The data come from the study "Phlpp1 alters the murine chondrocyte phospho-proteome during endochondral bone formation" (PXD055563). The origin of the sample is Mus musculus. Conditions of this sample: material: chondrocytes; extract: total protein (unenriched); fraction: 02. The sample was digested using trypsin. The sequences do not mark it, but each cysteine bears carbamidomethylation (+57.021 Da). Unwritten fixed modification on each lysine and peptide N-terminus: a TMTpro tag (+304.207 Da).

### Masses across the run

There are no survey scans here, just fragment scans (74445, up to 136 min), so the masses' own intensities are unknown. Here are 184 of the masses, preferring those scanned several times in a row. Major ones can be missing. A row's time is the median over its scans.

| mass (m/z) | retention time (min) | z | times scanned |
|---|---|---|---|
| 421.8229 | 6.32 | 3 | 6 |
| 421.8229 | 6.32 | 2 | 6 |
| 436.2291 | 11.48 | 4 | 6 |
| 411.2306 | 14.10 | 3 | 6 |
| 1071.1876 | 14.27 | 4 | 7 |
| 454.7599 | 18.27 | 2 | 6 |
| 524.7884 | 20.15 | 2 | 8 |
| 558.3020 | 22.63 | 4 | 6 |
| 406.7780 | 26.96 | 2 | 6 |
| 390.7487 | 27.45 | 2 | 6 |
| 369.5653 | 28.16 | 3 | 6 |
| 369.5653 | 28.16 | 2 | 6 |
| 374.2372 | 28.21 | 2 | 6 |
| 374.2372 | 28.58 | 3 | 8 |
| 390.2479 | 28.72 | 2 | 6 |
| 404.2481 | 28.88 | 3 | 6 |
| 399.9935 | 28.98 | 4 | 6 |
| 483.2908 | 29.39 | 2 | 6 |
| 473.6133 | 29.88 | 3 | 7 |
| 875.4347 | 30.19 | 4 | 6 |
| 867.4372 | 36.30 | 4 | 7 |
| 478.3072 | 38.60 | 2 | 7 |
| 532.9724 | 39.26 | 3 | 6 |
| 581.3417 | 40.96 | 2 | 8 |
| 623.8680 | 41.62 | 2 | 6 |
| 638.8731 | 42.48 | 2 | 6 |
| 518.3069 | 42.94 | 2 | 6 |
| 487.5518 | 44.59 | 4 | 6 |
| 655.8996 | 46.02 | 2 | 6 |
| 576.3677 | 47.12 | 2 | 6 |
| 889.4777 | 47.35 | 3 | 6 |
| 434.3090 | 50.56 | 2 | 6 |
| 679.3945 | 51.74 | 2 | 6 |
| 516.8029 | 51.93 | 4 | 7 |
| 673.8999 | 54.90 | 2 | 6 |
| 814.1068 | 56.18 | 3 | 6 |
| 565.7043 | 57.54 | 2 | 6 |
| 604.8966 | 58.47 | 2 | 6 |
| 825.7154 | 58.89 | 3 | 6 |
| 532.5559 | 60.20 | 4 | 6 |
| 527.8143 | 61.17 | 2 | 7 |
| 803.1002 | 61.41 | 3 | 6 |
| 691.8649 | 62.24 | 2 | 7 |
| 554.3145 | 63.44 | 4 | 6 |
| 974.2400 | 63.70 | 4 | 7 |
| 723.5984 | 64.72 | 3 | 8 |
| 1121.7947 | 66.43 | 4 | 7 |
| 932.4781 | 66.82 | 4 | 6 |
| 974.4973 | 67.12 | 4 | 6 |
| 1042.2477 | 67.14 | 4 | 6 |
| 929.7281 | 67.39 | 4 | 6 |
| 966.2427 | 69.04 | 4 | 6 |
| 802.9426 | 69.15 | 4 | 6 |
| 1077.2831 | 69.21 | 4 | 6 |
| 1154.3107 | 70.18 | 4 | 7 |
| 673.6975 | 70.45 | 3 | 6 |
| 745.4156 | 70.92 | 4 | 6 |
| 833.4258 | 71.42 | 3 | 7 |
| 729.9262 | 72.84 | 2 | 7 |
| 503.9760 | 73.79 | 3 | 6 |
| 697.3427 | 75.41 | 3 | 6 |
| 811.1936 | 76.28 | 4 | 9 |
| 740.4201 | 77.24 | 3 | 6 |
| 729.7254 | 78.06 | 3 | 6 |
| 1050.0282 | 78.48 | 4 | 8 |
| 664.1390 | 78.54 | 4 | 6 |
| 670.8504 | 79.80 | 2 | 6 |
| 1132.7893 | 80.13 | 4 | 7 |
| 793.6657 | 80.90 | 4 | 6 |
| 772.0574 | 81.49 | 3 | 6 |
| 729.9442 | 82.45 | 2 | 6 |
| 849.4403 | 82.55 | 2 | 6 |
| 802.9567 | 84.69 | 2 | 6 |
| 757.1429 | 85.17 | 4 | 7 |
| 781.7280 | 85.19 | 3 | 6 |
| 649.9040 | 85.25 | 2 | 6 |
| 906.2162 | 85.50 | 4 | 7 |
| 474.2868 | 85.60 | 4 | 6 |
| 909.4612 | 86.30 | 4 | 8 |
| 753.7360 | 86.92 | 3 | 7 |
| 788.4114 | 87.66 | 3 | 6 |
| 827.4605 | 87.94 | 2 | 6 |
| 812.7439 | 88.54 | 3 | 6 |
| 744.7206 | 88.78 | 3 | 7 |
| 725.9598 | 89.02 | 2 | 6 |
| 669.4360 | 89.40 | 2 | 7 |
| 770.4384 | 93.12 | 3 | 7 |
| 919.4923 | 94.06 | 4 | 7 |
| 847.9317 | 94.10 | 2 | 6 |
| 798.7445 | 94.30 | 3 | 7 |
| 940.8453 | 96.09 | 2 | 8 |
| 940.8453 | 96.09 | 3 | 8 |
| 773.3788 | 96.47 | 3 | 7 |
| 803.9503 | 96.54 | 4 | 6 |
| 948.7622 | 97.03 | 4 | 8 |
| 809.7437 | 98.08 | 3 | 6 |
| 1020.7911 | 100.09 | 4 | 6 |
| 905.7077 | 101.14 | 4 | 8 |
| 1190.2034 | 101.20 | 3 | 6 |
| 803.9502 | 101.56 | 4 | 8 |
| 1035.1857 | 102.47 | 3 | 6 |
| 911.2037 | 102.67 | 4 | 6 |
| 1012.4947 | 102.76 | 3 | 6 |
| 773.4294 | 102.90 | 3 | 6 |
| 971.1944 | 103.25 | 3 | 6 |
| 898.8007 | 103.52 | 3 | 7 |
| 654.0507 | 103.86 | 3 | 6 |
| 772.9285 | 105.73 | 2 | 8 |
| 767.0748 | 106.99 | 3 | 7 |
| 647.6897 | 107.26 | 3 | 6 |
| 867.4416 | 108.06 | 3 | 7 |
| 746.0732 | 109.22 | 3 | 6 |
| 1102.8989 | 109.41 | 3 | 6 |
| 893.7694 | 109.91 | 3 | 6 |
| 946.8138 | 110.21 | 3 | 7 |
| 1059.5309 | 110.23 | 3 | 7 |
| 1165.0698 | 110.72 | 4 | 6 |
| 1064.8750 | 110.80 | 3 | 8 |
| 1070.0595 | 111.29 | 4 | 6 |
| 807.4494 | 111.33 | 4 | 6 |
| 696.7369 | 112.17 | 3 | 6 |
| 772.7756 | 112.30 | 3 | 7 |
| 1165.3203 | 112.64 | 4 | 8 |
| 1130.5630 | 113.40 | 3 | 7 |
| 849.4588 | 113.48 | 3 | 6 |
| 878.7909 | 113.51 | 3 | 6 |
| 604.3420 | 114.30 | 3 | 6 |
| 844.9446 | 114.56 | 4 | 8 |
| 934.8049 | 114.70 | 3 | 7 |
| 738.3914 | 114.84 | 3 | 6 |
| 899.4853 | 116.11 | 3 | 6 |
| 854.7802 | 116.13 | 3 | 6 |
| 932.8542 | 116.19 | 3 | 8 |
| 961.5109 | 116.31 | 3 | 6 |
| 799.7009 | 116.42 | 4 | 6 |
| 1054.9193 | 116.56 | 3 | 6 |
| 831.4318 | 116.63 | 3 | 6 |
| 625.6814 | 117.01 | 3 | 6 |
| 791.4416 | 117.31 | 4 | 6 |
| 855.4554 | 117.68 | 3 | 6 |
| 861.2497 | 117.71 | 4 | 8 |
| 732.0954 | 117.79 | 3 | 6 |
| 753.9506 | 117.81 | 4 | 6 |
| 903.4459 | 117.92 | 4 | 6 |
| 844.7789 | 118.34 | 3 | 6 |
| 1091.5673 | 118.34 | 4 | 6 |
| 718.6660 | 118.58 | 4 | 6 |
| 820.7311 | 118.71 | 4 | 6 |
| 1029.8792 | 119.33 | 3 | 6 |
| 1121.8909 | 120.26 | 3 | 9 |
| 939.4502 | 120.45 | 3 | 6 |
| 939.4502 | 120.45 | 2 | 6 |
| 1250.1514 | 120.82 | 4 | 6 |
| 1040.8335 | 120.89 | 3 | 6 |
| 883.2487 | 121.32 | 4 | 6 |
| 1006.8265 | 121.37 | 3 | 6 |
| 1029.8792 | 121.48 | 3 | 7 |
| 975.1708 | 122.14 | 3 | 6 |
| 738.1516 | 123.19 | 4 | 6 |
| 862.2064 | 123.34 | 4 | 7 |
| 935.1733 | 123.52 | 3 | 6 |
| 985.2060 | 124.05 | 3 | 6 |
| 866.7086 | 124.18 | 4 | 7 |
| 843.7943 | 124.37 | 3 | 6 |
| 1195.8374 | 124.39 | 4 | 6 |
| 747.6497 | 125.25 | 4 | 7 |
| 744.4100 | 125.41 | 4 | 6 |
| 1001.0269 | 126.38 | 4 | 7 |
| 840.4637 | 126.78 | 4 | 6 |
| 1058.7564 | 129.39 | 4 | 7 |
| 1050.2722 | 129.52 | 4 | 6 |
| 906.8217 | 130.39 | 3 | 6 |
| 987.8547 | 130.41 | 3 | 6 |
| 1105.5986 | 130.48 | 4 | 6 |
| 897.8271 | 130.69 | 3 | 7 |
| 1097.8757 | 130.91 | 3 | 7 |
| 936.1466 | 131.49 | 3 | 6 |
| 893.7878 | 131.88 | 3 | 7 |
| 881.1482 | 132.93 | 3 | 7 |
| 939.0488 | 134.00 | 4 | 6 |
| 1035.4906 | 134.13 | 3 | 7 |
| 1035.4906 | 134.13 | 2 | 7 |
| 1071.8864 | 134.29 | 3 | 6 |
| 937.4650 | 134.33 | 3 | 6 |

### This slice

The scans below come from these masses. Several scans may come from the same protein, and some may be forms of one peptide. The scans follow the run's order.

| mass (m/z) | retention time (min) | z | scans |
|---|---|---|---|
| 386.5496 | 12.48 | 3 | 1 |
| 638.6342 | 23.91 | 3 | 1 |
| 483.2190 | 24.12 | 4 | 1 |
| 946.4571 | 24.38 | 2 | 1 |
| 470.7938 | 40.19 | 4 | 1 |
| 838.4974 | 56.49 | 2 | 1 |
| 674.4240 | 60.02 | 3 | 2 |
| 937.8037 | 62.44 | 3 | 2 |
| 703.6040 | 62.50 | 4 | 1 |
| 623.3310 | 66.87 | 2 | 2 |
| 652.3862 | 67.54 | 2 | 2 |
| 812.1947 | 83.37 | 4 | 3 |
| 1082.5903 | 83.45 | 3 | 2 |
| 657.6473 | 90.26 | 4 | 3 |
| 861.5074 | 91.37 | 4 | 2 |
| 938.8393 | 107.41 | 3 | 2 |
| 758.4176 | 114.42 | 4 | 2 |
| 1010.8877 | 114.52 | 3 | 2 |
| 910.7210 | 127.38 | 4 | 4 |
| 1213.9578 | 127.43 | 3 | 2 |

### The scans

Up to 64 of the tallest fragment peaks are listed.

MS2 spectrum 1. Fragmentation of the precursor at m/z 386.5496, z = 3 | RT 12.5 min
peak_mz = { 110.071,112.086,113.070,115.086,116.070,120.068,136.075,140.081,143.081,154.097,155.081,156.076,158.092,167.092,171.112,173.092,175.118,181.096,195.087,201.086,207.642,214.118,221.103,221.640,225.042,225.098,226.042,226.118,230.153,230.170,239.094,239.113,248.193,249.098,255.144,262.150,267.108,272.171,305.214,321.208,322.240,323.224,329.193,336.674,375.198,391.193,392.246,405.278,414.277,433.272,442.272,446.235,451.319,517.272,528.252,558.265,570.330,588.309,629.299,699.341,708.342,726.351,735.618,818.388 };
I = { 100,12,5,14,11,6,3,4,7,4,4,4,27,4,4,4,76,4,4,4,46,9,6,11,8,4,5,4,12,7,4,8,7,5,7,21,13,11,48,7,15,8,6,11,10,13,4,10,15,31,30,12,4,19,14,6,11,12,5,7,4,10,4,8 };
Sequences that fit:
* HQAAAAER, probable
Protein: Adhesion G protein-coupled receptor A1 (Adgra1, Q8C4G9)
Assignments:
175.118 → y1 +R
375.198 → y3 +AE
446.235 → y4 +A
517.272 → y5 +A
588.309 → y6 +A
442.272 → b1 +H
221.640 → b1²⁺
570.330 → b2 +Q
158.092 → y1-NH3
699.341 → y7-NH3
414.277 → a1
115.086 → internal-AA-CO
143.081 → internal-AA
173.092 → internal-AE-CO
201.086 → internal-AE
214.118 → internal-AAA
110.071 → Imm-H
112.086 → Imm-R-NH3
305.214 → intact tag

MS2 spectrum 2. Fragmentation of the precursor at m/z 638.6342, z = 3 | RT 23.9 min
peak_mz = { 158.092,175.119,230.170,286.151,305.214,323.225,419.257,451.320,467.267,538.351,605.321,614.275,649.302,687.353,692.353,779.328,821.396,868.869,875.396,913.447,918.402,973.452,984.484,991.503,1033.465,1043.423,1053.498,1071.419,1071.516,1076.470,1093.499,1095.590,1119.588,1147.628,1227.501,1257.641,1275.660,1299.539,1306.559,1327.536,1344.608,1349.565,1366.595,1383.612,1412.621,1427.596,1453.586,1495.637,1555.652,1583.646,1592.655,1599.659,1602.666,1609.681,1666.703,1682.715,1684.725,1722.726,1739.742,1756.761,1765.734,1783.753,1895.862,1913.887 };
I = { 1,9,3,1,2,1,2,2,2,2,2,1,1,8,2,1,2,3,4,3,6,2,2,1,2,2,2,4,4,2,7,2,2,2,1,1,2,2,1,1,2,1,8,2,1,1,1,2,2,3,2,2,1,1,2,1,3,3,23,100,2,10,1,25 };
Sequences that fit:
* NEGSESAPEGQAQQR, carrying a sodium ion in place of a proton (+21.982 Da) at an undetermined site, probable
Protein: Y-box-binding protein 1 (Ybx1, P62960)
Assignments:
175.119 → y1 +R
687.353 → y6
913.447 → y8 +PE
984.484 → y9 +A
1071.516 → y10 +S
1366.595 → y13 +GSE[Cation:Na]
1495.637 → y14 +E
419.257 → b1 +N
605.321 → b3 +EG
692.353 → b4 +S
1412.621 → b11
158.092 → y1-NH3
286.151 → y2-NH3
1053.498 → y10-H2O
1349.565 → y13-NH3
1913.887 → precursor
305.214 → intact tag

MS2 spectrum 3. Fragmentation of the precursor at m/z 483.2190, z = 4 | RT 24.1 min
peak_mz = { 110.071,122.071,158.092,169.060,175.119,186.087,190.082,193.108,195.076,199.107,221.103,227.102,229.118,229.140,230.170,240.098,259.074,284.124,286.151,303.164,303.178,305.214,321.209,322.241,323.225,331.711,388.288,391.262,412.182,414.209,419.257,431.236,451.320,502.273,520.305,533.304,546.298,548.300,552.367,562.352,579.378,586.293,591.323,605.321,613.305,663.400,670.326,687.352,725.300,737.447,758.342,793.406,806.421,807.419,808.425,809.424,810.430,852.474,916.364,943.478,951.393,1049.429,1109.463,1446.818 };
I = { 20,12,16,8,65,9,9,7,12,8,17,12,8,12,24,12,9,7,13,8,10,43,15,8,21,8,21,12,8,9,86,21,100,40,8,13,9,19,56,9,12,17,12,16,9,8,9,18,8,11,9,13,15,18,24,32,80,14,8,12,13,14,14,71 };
Against scan 2, the neutral mass is about 15.97 Da heavier. The peaks in common include scan 2's b1, b3, y1 and y6.
Sequences that fit:
* NEGSESAPEGQAQQR with a calcium ion in place of two protons (+37.947 Da); the site is not settled, probable
Protein: Y-box-binding protein 1 (Ybx1, P62960)
Assignments:
175.119 → y1 +R
303.178 → y2 +Q
431.236 → y3 +Q
502.273 → y4 +A
687.352 → y6 +GQ
951.393 → y8 +PE[Cation:Ca]
1109.463 → y10 +SA
419.257 → b1 +N
548.300 → b2 +E
605.321 → b3 +G
158.092 → y1-NH3
286.151 → y2-NH3
414.209 → y3-NH3
613.305 → y5-NH3
670.326 → y6-NH3
391.262 → a1
520.305 → a2
305.214 → intact tag

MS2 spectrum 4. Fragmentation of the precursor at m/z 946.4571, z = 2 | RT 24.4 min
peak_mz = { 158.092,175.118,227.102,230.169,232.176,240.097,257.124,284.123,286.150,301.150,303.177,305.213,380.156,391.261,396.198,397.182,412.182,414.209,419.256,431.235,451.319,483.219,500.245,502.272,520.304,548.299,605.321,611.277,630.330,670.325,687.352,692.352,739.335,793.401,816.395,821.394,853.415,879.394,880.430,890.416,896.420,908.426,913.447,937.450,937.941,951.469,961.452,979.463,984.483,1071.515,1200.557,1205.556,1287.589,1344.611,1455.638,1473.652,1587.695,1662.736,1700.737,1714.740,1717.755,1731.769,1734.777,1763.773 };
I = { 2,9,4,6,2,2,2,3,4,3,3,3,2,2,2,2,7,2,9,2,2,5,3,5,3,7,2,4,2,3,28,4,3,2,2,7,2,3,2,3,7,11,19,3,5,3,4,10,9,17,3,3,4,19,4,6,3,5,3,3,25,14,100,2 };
Compared with scan 2, this peptide measures about 21.98 Da lighter. The peaks in common include scan 2's b1, b3, b4, y1, y6, y8, y9 and y10. Shifted by that mass: scan 2's y13 to 1344.611, y14 to 1473.652.
Sequences that fit:
* NEGSESAPEGQAQQR, secure
Protein: Y-box-binding protein 1 (Ybx1, P62960)
Assignments:
175.118 → y1 +R
303.177 → y2 +Q
431.235 → y3 +Q
502.272 → y4 +A
630.330 → y5 +Q
687.352 → y6 +G
816.395 → y7 +E
913.447 → y8 +P
984.483 → y9 +A
1071.515 → y10 +S
1200.557 → y11 +E
1287.589 → y12 +S
1344.611 → y13 +G
1473.652 → y14 +E
419.256 → b1 +N
548.299 → b2 +E
605.321 → b3 +G
692.352 → b4 +S
821.394 → b5 +E
908.426 → b6 +S
979.463 → b7 +A
1205.556 → b9 +PE
158.092 → y1-NH3
286.150 → y2-NH3
414.209 → y3-NH3
670.325 → y6-NH3
896.420 → y8-NH3
1455.638 → y14-H2O
890.416 → b6-H2O
961.452 → b7-H2O
391.261 → a1
520.304 → a2
793.401 → a5
880.430 → a6
951.469 → a7
937.450 → precursor-H2O²⁺
937.941 → precursor-NH3²⁺
227.102 → internal-PE
257.124 → internal-QQ
284.123 → internal-PEG
412.182 → internal-PEGQ
483.219 → internal-PEGQA
611.277 → internal-PEGQAQ
305.213 → intact tag

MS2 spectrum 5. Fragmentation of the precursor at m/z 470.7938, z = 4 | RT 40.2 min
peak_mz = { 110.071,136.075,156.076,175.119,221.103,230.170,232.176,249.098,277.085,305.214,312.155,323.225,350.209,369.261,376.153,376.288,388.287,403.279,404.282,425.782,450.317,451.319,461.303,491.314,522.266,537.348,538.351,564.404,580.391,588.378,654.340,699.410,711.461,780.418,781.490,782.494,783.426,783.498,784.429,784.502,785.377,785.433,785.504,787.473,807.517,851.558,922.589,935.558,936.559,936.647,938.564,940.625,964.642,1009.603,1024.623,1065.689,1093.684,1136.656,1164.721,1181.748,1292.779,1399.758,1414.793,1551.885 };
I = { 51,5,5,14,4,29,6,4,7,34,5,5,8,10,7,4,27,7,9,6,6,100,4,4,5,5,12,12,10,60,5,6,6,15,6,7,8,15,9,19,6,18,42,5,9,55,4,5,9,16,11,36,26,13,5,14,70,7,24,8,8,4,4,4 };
Sequences that fit:
* KNLEAQHK, secure
Protein: Septin-7 (Septin7, O55131)
Assignments:
451.319 → y1 +K
588.378 → y2 +H
787.473 → y4 +AQ
369.261 → b1²⁺ +K
851.558 → b2 +N
964.642 → b3 +L
1093.684 → b4 +E
1164.721 → b5 +A
1292.779 → b6 +Q
699.410 → y3-NH3
350.209 → y3-NH3²⁺
936.647 → a3
1065.689 → a4
110.071 → Imm-H
305.214 → intact tag

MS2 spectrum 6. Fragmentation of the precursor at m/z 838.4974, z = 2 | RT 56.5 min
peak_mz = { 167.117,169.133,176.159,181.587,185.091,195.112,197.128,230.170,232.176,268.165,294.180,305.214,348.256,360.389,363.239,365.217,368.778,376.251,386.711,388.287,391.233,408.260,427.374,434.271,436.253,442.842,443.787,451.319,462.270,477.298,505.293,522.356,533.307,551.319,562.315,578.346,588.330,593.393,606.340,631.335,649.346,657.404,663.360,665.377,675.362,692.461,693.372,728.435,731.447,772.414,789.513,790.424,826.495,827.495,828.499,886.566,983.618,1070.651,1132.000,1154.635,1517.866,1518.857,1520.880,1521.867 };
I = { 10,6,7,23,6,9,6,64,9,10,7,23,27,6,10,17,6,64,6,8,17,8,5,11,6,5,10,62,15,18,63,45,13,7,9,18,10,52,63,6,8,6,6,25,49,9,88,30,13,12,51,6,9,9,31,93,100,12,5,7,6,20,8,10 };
Sequences that fit:
* AETSPPPVAAK, secure
Protein: Cordon-bleu protein-like 1 (Cobll1, Q3UMF0)
Assignments:
451.319 → y1 +K
522.356 → y2 +A
593.393 → y3 +A
692.461 → y4 +V
789.513 → y5 +P
886.566 → y6 +P
443.787 → y6²⁺
983.618 → y7 +P
1070.651 → y8 +S
376.251 → b1 +A
505.293 → b2 +E
606.340 → b3 +T
693.372 → b4 +S
790.424 → b5 +P
1154.635 → b9
588.330 → b3-H2O
675.362 → b4-H2O
772.414 → b5-H2O
348.256 → a1
477.298 → a2
578.346 → a3
665.377 → a4
167.117 → internal-PP-CO
169.133 → internal-PV-CO
185.091 → internal-SP
195.112 → internal-PP
197.128 → internal-PV
268.165 → internal-PVA
294.180 → internal-PPV
365.217 → internal-PPVA
391.233 → internal-PPPV
436.253 → internal-PPVAA
462.270 → internal-PPPVA
533.307 → internal-PPPVAA
305.214 → intact tag

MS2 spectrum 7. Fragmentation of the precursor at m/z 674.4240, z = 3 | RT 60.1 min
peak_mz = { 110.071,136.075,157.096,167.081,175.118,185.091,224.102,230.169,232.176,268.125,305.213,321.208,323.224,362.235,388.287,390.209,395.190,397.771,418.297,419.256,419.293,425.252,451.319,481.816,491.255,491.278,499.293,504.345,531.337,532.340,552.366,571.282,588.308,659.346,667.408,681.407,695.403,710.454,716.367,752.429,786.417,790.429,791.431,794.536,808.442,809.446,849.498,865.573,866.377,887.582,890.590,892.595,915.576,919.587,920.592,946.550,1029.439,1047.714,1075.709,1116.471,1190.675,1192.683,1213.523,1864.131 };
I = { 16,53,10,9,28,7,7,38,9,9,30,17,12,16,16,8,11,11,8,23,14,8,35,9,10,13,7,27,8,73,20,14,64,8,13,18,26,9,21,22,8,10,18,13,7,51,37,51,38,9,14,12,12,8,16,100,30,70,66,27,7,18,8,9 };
Sequences that fit:
* GKAPLPPAETK, secure
Protein: Cordon-bleu protein-like 1 (Cobll1, Q3UMF0)
Assignments:
451.319 → y1 +K
552.366 → y2 +T
681.407 → y3 +E
849.498 → y5 +PA
425.252 → y5²⁺
946.550 → y6 +P
362.235 → b1 +G
794.536 → b2 +K
397.771 → b2²⁺
865.573 → b3 +A
481.816 → b4²⁺ +P
1075.709 → b5 +L
1047.714 → a5
395.190 → internal-PPAE
305.213 → intact tag

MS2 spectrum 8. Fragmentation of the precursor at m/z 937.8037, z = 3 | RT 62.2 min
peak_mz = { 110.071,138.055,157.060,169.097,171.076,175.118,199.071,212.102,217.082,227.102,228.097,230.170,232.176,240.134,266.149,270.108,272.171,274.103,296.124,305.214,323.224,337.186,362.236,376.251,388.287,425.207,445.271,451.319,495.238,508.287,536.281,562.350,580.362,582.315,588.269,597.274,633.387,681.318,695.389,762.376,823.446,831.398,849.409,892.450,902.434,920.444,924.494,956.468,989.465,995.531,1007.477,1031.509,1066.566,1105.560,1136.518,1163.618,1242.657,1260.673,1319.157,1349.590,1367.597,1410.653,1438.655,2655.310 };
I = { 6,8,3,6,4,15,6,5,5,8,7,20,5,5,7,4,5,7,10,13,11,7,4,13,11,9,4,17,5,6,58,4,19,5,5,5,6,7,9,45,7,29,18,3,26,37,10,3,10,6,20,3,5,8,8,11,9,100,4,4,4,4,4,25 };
Sequences that fit:
* ACPESASEGSSALPPAATQDEK, secure
Protein: Cordon-bleu protein-like 1 (Cobll1, Q3UMF0)
Assignments:
451.319 → y1 +K
580.362 → y2 +E
695.389 → y3 +D
823.446 → y4 +Q
924.494 → y5 +T
995.531 → y6 +A
1066.566 → y7 +A
1163.618 → y8 +P
582.315 → y8²⁺
1260.673 → y9 +P
376.251 → b1 +A
536.281 → b2 +C
762.376 → b4 +PE
849.409 → b5 +S
920.444 → b6 +A
1007.477 → b7 +S
1136.518 → b8 +E
1367.597 → b11 +GSS
562.350 → y2-H2O
1242.657 → y9-H2O
831.398 → b5-H2O
902.434 → b6-H2O
989.465 → b7-H2O
1349.590 → b11-H2O
508.287 → a2
892.450 → a6
169.097 → internal-PA
199.071 → internal-ES-H2O
217.082 → internal-ES
227.102 → internal-PE
240.134 → internal-PAA
266.149 → internal-PPA
274.103 → internal-SEG
337.186 → internal-PPAA
305.214 → intact tag

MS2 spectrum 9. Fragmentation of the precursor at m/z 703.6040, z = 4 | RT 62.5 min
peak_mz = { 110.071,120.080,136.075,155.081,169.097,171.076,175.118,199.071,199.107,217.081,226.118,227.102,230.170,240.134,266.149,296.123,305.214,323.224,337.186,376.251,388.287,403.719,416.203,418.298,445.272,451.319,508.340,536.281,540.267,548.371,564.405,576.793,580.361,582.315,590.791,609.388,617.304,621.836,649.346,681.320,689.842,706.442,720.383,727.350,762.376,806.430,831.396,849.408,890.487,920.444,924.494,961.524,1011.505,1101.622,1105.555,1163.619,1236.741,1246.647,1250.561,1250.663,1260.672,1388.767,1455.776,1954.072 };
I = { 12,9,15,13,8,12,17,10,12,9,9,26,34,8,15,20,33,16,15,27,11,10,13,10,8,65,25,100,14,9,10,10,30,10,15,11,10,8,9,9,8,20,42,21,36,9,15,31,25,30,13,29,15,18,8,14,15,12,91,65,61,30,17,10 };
Same neutral mass as scan 8, at another charge and at about the same time. Shared peaks include scan 8's b5, b6, y1, y2, y5, y8, y8²⁺ and y9.
Sequences that fit:
* ACPESASEGSSALPPAATQDEK, probable
Protein: Cordon-bleu protein-like 1 (Cobll1, Q3UMF0)
Assignments:
451.319 → y1 +K
580.361 → y2 +E
924.494 → y5 +TQD
1163.619 → y8 +PAA
582.315 → y8²⁺
1260.672 → y9 +P
376.251 → b1 +A
536.281 → b2 +C
762.376 → b4 +PE
849.408 → b5 +S
920.444 → b6 +A
621.836 → y9-H2O²⁺
831.396 → b5-H2O
240.134 → internal-PAA
266.149 → internal-PPA
337.186 → internal-PPAA
305.214 → intact tag

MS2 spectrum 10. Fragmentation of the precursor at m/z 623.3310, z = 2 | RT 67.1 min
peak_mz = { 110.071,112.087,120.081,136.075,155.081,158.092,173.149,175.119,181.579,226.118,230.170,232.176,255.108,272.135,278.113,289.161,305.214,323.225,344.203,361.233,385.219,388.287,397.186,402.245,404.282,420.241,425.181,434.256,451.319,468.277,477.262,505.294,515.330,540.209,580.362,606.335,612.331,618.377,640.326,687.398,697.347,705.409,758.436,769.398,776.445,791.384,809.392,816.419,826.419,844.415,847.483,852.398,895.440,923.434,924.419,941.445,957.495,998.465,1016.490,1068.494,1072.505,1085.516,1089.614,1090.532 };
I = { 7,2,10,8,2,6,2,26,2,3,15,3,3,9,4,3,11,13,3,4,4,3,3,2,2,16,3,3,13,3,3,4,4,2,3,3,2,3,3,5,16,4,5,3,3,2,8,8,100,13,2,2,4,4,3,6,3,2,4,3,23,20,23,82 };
Sequences that fit:
* N[Deamidated]GYGFINR, secure
Protein: Y-box-binding protein 1 (Ybx1, P62960) (or a close relative)
Assignments:
175.119 → y1 +R
289.161 → y2 +N
402.245 → y3 +I
606.335 → y5 +GF
769.398 → y6 +Y
826.419 → y7 +G
420.241 → b1 +N[Deamidated]
477.262 → b2 +G
640.326 → b3 +Y
697.347 → b4 +G
844.415 → b5 +F
957.495 → b6 +I
158.092 → y1-NH3
272.135 → y2-NH3
385.219 → y3-NH3
809.392 → y7-NH3
612.331 → a3
816.419 → a5
278.113 → internal-GYG
425.181 → internal-GYGF
112.087 → Imm-R-NH3
120.081 → Imm-F
136.075 → Imm-Y
305.214 → intact tag

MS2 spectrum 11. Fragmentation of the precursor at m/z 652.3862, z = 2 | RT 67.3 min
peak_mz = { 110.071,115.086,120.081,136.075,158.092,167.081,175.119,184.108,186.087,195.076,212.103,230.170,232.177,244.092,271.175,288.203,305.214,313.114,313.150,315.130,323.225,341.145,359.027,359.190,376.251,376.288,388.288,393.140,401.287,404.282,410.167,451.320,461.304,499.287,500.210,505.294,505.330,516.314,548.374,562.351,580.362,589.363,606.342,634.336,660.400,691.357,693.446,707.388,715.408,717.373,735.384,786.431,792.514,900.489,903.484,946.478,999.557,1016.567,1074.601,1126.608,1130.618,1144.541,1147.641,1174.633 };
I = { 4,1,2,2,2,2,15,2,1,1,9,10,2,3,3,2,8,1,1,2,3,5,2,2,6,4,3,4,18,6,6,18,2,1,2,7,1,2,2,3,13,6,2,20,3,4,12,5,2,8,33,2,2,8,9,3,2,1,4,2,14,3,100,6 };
Sequences that fit:
* VGQAQDILR, secure
Protein: Docking protein 1 (Dok1, P97465)
Assignments:
175.119 → y1 +R
288.203 → y2 +L
401.287 → y3 +I
516.314 → y4 +D
715.408 → y6 +AQ
900.489 → y8 +GQ
404.282 → b1 +V
461.304 → b2 +G
589.363 → b3 +Q
660.400 → b4 +A
903.484 → b6 +QD
1016.567 → b7 +I
158.092 → y1-NH3
271.175 → y2-NH3
499.287 → y4-NH3
376.288 → a1
315.130 → internal-AQD
305.214 → intact tag
Likely co-fragmented peptide: AEETPNESVLEK [z=3] - y1 451.320, b2 505.294, y2 580.362, b3 634.336, y3 693.446, b4 735.384, y4 792.514, b6 946.478

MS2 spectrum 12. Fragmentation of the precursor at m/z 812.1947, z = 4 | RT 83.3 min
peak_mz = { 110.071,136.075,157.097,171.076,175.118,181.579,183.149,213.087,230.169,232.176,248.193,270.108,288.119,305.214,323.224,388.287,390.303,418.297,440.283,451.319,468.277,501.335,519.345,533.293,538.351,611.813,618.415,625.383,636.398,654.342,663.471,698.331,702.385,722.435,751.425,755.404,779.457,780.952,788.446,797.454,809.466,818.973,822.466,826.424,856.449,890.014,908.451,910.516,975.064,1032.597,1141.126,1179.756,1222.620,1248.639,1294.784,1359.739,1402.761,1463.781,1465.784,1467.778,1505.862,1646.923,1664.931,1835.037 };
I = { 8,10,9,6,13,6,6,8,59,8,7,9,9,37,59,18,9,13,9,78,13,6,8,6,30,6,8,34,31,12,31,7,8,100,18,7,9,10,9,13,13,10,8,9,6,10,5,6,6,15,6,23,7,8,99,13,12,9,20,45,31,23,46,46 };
Sequences that fit:
* ITVEKDPDSALGISDGETSPSSK, secure
Protein: Cordon-bleu protein-like 1 (Cobll1, Q3UMF0)
Assignments:
451.319 → y1 +K
538.351 → y2 +S
625.383 → y3 +S
722.435 → y4 +P
809.466 → y5 +S
910.516 → y6 +T
418.297 → b1 +I
519.345 → b2 +T
618.415 → b3 +V
1179.756 → b5 +EK
1294.784 → b6 +D
797.454 → b9²⁺ +PDS
1664.931 → b10 +A
1835.037 → b12 +LG
501.335 → b2-H2O
788.446 → b9-H2O²⁺
1646.923 → b10-H2O
390.303 → a1
213.087 → internal-DP
270.108 → internal-GET-H2O
288.119 → internal-GET
305.214 → intact tag

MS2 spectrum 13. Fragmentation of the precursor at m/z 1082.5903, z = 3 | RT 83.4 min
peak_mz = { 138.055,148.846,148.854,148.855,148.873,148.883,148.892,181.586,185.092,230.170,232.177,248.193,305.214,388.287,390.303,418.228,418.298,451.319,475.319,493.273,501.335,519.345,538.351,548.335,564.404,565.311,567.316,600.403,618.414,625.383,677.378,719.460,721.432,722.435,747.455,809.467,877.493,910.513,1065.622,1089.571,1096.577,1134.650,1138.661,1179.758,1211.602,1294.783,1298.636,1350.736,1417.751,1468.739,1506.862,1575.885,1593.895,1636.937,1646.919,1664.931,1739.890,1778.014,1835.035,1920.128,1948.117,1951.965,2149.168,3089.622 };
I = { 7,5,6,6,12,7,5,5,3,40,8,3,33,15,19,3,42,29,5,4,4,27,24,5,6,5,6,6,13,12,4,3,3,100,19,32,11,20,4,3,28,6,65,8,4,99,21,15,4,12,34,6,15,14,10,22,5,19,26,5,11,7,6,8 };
The same neutral mass as scan 12, at another charge and at about the same time. Recurring here: scan 12's b10, b12, y1, y2, y3, y4, y5 and y6.
Sequences that fit:
* ITVEKDPDSALGISDGETSPSSK, secure
Protein: Cordon-bleu protein-like 1 (Cobll1, Q3UMF0)
Assignments:
451.319 → y1 +K
538.351 → y2 +S
625.383 → y3 +S
722.435 → y4 +P
809.467 → y5 +S
910.513 → y6 +T
1096.577 → y8 +GE
1211.602 → y9 +D
1298.636 → y10 +S
1468.739 → y12 +GI
1739.890 → y15 +SAL
1951.965 → y17 +PD
418.298 → b1 +I
519.345 → b2 +T
618.414 → b3 +V
747.455 → b4 +E
1179.758 → b5 +K
1294.783 → b6 +D
1506.862 → b8 +PD
1593.895 → b9 +S
1664.931 → b10 +A
1778.014 → b11 +L
1835.035 → b12 +G
1948.117 → b13 +I
501.335 → b2-H2O
600.403 → b3-H2O
1575.885 → b9-H2O
1646.919 → b10-H2O
390.303 → a1
719.460 → a4
1636.937 → a10
1920.128 → a13
185.092 → internal-SP
548.335 → internal-KD
677.378 → internal-EKD
305.214 → intact tag

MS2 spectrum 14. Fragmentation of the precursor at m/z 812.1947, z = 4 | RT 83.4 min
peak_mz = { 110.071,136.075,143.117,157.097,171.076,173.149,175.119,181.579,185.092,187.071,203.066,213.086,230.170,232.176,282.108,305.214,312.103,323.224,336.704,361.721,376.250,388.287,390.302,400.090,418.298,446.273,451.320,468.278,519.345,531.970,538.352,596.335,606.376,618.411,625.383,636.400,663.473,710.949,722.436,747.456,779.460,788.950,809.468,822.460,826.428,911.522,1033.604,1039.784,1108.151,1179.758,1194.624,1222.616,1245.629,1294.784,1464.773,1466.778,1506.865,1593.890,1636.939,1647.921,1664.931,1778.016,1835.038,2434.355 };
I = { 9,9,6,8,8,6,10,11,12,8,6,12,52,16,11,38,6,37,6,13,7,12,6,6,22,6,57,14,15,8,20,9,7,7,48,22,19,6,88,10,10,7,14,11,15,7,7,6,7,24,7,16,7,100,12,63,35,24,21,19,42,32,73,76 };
The same precursor as scan 12 and at about the same time. The peaks in common include scan 12's b6, b10, b12, y1, y2, y3, y4 and y5.
Sequences that fit:
* ITVEKDPDSALGISDGETSPSSK, secure
Protein: Cordon-bleu protein-like 1 (Cobll1, Q3UMF0)
Assignments:
451.320 → y1 +K
538.352 → y2 +S
625.383 → y3 +S
722.436 → y4 +P
361.721 → y4²⁺
809.468 → y5 +S
418.298 → b1 +I
519.345 → b2 +T
618.411 → b3 +V
747.456 → b4 +E
1179.758 → b5 +K
1294.784 → b6 +D
1506.865 → b8 +PD
1593.890 → b9 +S
1664.931 → b10 +A
1778.016 → b11 +L
1835.038 → b12 +G
390.302 → a1
1636.939 → a10
157.097 → internal-SP-CO
185.092 → internal-SP
187.071 → internal-GE
203.066 → internal-DS
213.086 → internal-DP
305.214 → intact tag

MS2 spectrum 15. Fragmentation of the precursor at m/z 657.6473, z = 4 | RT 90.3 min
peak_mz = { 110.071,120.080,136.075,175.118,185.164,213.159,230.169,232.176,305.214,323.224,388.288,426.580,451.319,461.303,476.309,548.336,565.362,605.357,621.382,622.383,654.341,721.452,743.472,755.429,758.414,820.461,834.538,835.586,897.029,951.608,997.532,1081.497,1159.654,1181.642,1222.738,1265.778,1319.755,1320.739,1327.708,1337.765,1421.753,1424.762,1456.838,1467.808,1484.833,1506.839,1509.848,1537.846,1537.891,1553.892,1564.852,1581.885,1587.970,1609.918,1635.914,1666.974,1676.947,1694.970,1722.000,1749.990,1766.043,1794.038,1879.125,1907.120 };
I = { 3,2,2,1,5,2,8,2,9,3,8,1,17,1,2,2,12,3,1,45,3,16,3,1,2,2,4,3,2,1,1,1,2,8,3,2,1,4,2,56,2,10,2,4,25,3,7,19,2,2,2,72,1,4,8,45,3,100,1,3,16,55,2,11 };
Sequences that fit:
* VKDRDDFPIVLVGNK, secure
Protein: Ras-related protein R-Ras (Rras, P10833)
Assignments:
451.319 → y1 +K
565.362 → y2 +N
622.383 → y3 +G
721.452 → y4 +V
834.538 → y5 +L
951.608 → b3 +VKD
476.309 → b3²⁺
1222.738 → b5 +RD
1337.765 → b6 +D
1484.833 → b7 +F
1581.885 → b8 +P
1694.970 → b9 +I
1794.038 → b10 +V
1907.120 → b11 +L
548.336 → y2-NH3
605.357 → y3-NH3
1319.755 → b6-H2O
1320.739 → b6-NH3
1467.808 → b7-NH3
1564.852 → b8-NH3
1456.838 → a7
1553.892 → a8
1666.974 → a9
1766.043 → a10
1879.125 → a11
185.164 → internal-IV-CO
213.159 → internal-IV
120.080 → Imm-F
305.214 → intact tag

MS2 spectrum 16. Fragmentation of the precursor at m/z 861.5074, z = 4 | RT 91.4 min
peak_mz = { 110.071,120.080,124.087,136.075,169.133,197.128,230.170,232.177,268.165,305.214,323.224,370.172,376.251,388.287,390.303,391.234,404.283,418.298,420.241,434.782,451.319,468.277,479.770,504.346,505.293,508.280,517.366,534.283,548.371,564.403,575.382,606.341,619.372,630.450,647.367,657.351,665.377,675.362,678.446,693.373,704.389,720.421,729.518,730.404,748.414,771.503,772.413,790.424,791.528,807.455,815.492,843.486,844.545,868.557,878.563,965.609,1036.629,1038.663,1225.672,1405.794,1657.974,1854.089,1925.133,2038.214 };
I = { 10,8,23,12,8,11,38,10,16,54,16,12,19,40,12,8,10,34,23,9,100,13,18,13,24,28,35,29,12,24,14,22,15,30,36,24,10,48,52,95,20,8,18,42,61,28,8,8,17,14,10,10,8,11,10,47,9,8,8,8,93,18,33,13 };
Relative to scan 6, the neutral mass is about 1767.02 Da heavier. Shared peaks include scan 6's b1, b2, b3, b4, b5 and y1.
Sequences that fit:
* AETSPPPVAAKPVALPGSQGTSLNLK, secure
Protein: Cordon-bleu protein-like 1 (Cobll1, Q3UMF0)
Assignments:
451.319 → y1 +K
564.403 → y2 +L
678.446 → y3 +N
791.528 → y4 +L
878.563 → y5 +S
1036.629 → y7 +GT
1405.794 → y11
376.251 → b1 +A
505.293 → b2 +E
606.341 → b3 +T
693.373 → b4 +S
790.424 → b5 +P
1225.672 → b10
1657.974 → b11 +K
1854.089 → b13 +PV
1925.133 → b14 +A
2038.214 → b15 +L
675.362 → b4-H2O
772.413 → b5-H2O
665.377 → a4
268.165 → internal-PVA
370.172 → internal-PGSQ
391.234 → internal-PPPV
575.382 → internal-AAK
771.503 → internal-PVAAK
868.557 → internal-PPVAAK
305.214 → intact tag

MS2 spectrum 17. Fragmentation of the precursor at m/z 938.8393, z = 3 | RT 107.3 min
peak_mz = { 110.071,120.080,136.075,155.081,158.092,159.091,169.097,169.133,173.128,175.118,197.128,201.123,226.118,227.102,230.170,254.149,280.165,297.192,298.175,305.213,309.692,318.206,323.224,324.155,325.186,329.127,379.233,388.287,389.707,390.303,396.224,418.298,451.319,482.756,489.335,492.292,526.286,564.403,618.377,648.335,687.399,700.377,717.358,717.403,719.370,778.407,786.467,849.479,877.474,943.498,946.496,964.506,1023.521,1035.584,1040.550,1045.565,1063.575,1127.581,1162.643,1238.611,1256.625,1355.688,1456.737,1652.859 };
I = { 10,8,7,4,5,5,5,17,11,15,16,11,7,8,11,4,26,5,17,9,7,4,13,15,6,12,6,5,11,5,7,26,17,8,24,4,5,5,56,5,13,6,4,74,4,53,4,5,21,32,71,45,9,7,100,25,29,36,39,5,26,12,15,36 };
Sequences that fit:
* LAECVSVVPVTVESPPEPGAVAFR, secure
Protein: Docking protein 1 (Dok1, P97465)
Assignments:
175.118 → y1 +R
492.292 → y4 +VAF
717.403 → y7 +PGA
943.498 → y9 +PE
1040.550 → y10 +P
1127.581 → y11 +S
1256.625 → y12 +E
1355.688 → y13 +V
1456.737 → y14 +T
1652.859 → y16 +PV
418.298 → b1 +L
489.335 → b2 +A
618.377 → b3 +E
778.407 → b4 +C
877.474 → b5 +V
964.506 → b6 +S
1063.575 → b7 +V
1162.643 → b8 +V
158.092 → y1-NH3
700.377 → y7-NH3
1023.521 → y10-NH3
1238.611 → y12-H2O
946.496 → b6-H2O
1045.565 → b7-H2O
390.303 → a1
849.479 → a5
1035.584 → a7
155.081 → internal-PG
169.133 → internal-VP-CO
173.128 → internal-VT-CO
197.128 → internal-VP
201.123 → internal-VT
226.118 → internal-PGA
227.102 → internal-PE
280.165 → internal-PVT-H2O
298.175 → internal-PVT
324.155 → internal-PPE
325.186 → internal-PGAV
396.224 → internal-PGAVA
526.286 → internal-PVTVE
120.080 → Imm-F
305.213 → intact tag

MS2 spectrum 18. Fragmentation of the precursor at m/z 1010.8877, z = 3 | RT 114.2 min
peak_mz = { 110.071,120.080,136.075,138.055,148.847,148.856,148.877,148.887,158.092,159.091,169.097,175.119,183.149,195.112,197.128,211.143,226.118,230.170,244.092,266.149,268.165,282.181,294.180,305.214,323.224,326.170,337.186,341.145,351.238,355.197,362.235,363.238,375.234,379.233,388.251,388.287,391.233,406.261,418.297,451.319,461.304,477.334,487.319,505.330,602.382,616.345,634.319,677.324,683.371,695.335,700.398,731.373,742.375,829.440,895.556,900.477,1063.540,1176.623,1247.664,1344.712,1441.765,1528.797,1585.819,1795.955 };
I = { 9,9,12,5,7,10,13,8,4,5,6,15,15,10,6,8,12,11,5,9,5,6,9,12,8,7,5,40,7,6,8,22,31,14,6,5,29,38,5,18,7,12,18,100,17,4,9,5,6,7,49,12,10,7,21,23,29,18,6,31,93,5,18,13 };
Sequences that fit:
* TVPPPVPQDPLGSPPALYAEPLDSLR, secure
Protein: Docking protein 1 (Dok1, P97465)
Assignments:
175.119 → y1 +R
375.234 → y3 +SL
700.398 → y6 +PLD
829.440 → y7 +E
900.477 → y8 +A
1063.540 → y9 +Y
1176.623 → y10 +L
1247.664 → y11 +A
1344.712 → y12 +P
1441.765 → y13 +P
1528.797 → y14 +S
1585.819 → y15 +G
1795.955 → y17 +PL
406.261 → b1 +T
505.330 → b2 +V
602.382 → b3 +P
895.556 → b6 +PPV
158.092 → y1-NH3
683.371 → y6-NH3
487.319 → b2-H2O
477.334 → a2
169.097 → internal-PA
183.149 → internal-PL-CO
195.112 → internal-PP
197.128 → internal-VP
211.143 → internal-PL
226.118 → internal-PQ
244.092 → internal-QD
266.149 → internal-PPA
268.165 → internal-PLG
282.181 → internal-PAL
294.180 → internal-VPP
326.170 → internal-DPL
341.145 → internal-PQD
355.197 → internal-PLGS
379.233 → internal-PPAL
391.233 → internal-VPPP
616.345 → internal-PPPVPQ
634.319 → internal-PPVPQD
136.075 → Imm-Y
305.214 → intact tag

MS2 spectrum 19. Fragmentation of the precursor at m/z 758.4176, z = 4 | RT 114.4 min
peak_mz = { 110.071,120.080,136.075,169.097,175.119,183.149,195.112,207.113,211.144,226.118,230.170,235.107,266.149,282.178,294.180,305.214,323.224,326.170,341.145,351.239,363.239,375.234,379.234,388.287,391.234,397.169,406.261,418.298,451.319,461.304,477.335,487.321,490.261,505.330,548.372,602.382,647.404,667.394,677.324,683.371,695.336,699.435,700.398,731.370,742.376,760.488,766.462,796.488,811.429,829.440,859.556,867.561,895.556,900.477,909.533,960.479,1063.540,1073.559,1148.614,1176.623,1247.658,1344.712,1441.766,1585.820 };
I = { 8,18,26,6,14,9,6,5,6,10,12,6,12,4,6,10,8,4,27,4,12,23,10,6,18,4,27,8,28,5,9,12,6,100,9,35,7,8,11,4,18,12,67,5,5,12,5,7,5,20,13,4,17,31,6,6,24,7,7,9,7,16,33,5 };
The same neutral mass as scan 18, in a different charge state and at about the same time. Shared peaks include that scan's y7, y8, y9, y10, y11, y12, y13 and y15.
Sequences that fit:
* TVPPPVPQDPLGSPPALYAEPLDSLR, secure
Protein: Docking protein 1 (Dok1, P97465)
Assignments:
175.119 → y1 +R
375.234 → y3 +SL
490.261 → y4 +D
700.398 → y6 +PL
829.440 → y7 +E
900.477 → y8 +A
1063.540 → y9 +Y
1176.623 → y10 +L
1247.658 → y11 +A
1344.712 → y12 +P
1441.766 → y13 +P
1585.820 → y15 +GS
406.261 → b1 +T
505.330 → b2 +V
602.382 → b3 +P
699.435 → b4 +P
796.488 → b5 +P
895.556 → b6 +V
683.371 → y6-NH3
811.429 → y7-H2O
487.321 → b2-H2O
477.335 → a2
867.561 → a6
169.097 → internal-PA
183.149 → internal-PL-CO
195.112 → internal-PP
207.113 → internal-YA-CO
211.144 → internal-PL
226.118 → internal-PQ
235.107 → internal-YA
266.149 → internal-PPA
282.178 → internal-PAL
294.180 → internal-VPP
326.170 → internal-DPL
341.145 → internal-PQD
379.234 → internal-PPAL
391.234 → internal-VPPP
136.075 → Imm-Y
305.214 → intact tag

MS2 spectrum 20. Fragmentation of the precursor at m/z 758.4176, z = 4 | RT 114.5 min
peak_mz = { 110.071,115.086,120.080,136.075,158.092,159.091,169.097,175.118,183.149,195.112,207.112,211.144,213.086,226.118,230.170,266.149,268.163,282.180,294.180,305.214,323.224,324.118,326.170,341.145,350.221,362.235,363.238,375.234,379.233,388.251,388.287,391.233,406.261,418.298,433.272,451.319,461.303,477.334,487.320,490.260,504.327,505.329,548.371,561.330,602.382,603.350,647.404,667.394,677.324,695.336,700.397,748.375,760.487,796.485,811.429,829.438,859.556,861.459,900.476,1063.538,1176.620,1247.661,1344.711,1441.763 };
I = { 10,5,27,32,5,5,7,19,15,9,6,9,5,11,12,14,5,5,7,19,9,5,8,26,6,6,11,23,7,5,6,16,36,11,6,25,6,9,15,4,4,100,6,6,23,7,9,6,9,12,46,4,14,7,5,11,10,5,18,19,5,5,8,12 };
The same precursor as scan 19 and at about the same time. The peaks in common include that scan's y6, y7, y8, y9, y10, y11, y12 and y13.
Sequences that fit:
* TVPPPVPQDPLGSPPALYAEPLDSLR, secure
Protein: Docking protein 1 (Dok1, P97465)
Assignments:
175.118 → y1 +R
375.234 → y3 +SL
490.260 → y4 +D
603.350 → y5 +L
700.397 → y6 +P
829.438 → y7 +E
900.476 → y8 +A
1063.538 → y9 +Y
1176.620 → y10 +L
1247.661 → y11 +A
1344.711 → y12 +P
1441.763 → y13 +P
406.261 → b1 +T
505.329 → b2 +V
602.382 → b3 +P
796.485 → b5 +PP
158.092 → y1-NH3
811.429 → y7-H2O
487.320 → b2-H2O
477.334 → a2
169.097 → internal-PA
183.149 → internal-PL-CO
195.112 → internal-PP
211.144 → internal-PL
213.086 → internal-DP
226.118 → internal-PQ
266.149 → internal-PPA
268.163 → internal-PLG
282.180 → internal-PAL
294.180 → internal-VPP
326.170 → internal-DPL
341.145 → internal-PQD
379.233 → internal-PPAL
391.233 → internal-VPPP
136.075 → Imm-Y
305.214 → intact tag

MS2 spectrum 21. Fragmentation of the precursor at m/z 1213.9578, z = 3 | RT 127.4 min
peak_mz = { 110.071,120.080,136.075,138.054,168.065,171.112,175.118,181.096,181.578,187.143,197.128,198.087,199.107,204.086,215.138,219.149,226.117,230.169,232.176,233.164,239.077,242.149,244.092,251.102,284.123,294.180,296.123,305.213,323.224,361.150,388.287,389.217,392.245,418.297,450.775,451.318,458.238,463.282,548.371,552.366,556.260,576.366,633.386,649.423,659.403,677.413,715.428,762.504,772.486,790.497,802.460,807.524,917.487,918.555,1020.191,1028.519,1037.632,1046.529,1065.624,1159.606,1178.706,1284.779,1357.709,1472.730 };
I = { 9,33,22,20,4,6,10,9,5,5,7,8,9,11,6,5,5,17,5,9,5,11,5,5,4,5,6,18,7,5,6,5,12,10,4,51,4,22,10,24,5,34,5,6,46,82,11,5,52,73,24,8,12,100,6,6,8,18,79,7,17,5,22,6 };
Sequences that fit:
* SALTIQFIQSYFVSDYDPTIEDSYTK, secure
Protein: Ras-related protein R-Ras (Rras, P10833)
Assignments:
451.318 → y1 +K
552.366 → y2 +T
715.428 → y3 +Y
802.460 → y4 +S
917.487 → y5 +D
1046.529 → y6 +E
1159.606 → y7 +I
1357.709 → y9 +PT
1472.730 → y10 +D
392.245 → b1 +S
463.282 → b2 +A
576.366 → b3 +L
677.413 → b4 +T
790.497 → b5 +I
918.555 → b6 +Q
1065.624 → b7 +F
1178.706 → b8 +I
1028.519 → y6-H2O
659.403 → b4-H2O
772.486 → b5-H2O
548.371 → a3
649.423 → a4
762.504 → a5
1037.632 → a7
171.112 → internal-PT-CO
181.096 → internal-PT-H2O
187.143 → internal-LT-CO
197.128 → internal-LT-H2O
199.107 → internal-PT
215.138 → internal-LT
242.149 → internal-IQ
251.102 → internal-SY
389.217 → internal-IQF
556.260 → internal-PTIED
120.080 → Imm-F
136.075 → Imm-Y
305.213 → intact tag

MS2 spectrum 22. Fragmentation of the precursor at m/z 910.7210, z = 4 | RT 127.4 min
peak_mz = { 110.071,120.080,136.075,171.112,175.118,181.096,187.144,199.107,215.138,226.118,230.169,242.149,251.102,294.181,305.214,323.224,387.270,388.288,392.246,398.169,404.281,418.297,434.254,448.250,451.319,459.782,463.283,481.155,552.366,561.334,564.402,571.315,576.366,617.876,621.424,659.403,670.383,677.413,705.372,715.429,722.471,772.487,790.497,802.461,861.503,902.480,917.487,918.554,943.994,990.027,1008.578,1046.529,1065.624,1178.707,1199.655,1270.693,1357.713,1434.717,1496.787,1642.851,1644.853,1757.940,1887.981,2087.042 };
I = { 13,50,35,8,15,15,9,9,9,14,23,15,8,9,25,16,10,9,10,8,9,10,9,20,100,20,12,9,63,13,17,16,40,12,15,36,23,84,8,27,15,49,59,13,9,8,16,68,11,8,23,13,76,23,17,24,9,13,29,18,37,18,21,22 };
The same neutral mass as scan 21, at another charge and at about the same time. Recurring here: scan 21's b8, y1, y2, y3, y4, y5, y6 and y9.
Sequences that fit:
* SALTIQFIQSYFVSDYDPTIEDSYTK, secure
Protein: Ras-related protein R-Ras (Rras, P10833)
Assignments:
451.319 → y1 +K
552.366 → y2 +T
715.429 → y3 +Y
802.461 → y4 +S
917.487 → y5 +D
1046.529 → y6 +E
1357.713 → y9 +PTI
392.246 → b1 +S
463.283 → b2 +A
576.366 → b3 +L
677.413 → b4 +T
790.497 → b5 +I
918.554 → b6 +Q
1065.624 → b7 +F
1178.707 → b8 +I
659.403 → b4-H2O
772.487 → b5-H2O
171.112 → internal-PT-CO
181.096 → internal-PT-H2O
187.144 → internal-LT-CO
199.107 → internal-PT
215.138 → internal-LT
242.149 → internal-IQ
251.102 → internal-SY
398.169 → internal-SYF
481.155 → internal-SDYD
120.080 → Imm-F
136.075 → Imm-Y
305.214 → intact tag

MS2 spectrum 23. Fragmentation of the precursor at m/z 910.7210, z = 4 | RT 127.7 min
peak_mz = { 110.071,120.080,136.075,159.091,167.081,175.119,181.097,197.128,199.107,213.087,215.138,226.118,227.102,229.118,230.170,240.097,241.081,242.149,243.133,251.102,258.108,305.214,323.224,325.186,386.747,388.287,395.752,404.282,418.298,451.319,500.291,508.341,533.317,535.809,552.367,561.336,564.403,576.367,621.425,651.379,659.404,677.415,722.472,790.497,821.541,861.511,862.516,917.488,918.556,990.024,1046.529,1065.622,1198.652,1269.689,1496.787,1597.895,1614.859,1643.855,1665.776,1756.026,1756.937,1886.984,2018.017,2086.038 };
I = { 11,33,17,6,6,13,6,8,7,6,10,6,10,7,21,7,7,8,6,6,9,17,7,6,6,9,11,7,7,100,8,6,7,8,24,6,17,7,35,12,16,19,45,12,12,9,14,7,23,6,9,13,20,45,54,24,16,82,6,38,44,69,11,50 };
The same precursor as scan 22 and at about the same time. Shared peaks include scan 22's b4, b5, b6, b7, y1, y2, y5 and y6.
Sequences that fit:
* SALTIQFIQSYFVSDYDPTIEDSYTK, probable
Protein: Ras-related protein R-Ras (Rras, P10833)
Assignments:
451.319 → y1 +K
552.367 → y2 +T
917.488 → y5 +DSY
1046.529 → y6 +E
576.367 → b3 +SAL
677.415 → b4 +T
790.497 → b5 +I
918.556 → b6 +Q
1065.622 → b7 +F
659.404 → b4-H2O
120.080 → Imm-F
136.075 → Imm-Y
305.214 → intact tag
Likely co-fragmented peptide: QFAPIHAEAPEFIEMSVEQEILVTGIK [z=4] - y2 564.403, y3 621.425, b3 651.379, y4 722.472, y5 821.541, b5 861.511, b8 1198.652, b9 1269.689

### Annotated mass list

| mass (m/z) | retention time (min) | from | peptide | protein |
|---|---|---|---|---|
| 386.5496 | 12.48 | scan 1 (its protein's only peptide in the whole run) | HQAAAAER | Adgra1 (rests on one peptide) |
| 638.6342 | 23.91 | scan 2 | NEGSESAPEGQAQQR with a sodium ion in place of a proton (+21.982 Da) (unlocalised) | Ybx1 |
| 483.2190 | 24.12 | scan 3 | NEGSESAPEGQAQQR with a calcium ion in place of two protons (+37.947 Da); the site is not settled | Ybx1 |
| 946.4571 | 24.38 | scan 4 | NEGSESAPEGQAQQR | Ybx1 |
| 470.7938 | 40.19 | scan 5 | KNLEAQHK | Septin7 |
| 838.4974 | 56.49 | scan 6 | AETSPPPVAAK | Cobll1 |
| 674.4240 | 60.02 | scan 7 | GKAPLPPAETK | Cobll1 |
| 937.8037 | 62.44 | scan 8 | ACPESASEGSSALPPAATQDEK | Cobll1 |
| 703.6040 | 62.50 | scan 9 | ACPESASEGSSALPPAATQDEK | Cobll1 |
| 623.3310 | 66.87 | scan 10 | N[Deamidated]GYGFINR | Ybx1 (or a close relative) |
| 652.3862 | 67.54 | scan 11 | VGQAQDILR | Dok1 |
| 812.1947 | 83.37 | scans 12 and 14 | ITVEKDPDSALGISDGETSPSSK | Cobll1 |
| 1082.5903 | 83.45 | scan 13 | ITVEKDPDSALGISDGETSPSSK | Cobll1 |
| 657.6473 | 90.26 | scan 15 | VKDRDDFPIVLVGNK | Rras |
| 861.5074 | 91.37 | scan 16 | AETSPPPVAAKPVALPGSQGTSLNLK | Cobll1 |
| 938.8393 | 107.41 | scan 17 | LAECVSVVPVTVESPPEPGAVAFR | Dok1 |
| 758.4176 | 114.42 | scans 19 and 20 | TVPPPVPQDPLGSPPALYAEPLDSLR | Dok1 |
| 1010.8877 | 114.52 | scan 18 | TVPPPVPQDPLGSPPALYAEPLDSLR | Dok1 |
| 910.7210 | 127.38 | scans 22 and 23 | SALTIQFIQSYFVSDYDPTIEDSYTK | Rras |
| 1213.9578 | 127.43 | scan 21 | SALTIQFIQSYFVSDYDPTIEDSYTK | Rras |

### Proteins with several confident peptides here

- Scans 2, 3, 4 and 10: 2 peptides of Y-box-binding protein 1 (Ybx1, P62960). These scans cover residues 68-75 and 169-183 of its 322 residues. 1 of the peptides could also come from a close relative.
- Scans 6, 7, 8, 9, 12, 13, 14 and 16: 5 peptides of Cordon-bleu protein-like 1 (Cobll1, Q3UMF0). These scans cover residues 63-73, 533-555, 1089-1114 and 1147-1168 of its 1273 residues.
- Scans 11, 17, 18, 19 and 20: 3 peptides of Docking protein 1 (Dok1, P97465). These scans cover residues 67-90, 258-266 and 278-303 of its 482 residues.
- Scans 15, 21, 22 and 23: 2 peptides of Ras-related protein R-Ras (Rras, P10833). These scans cover residues 43-68 and 129-143 of its 218 residues.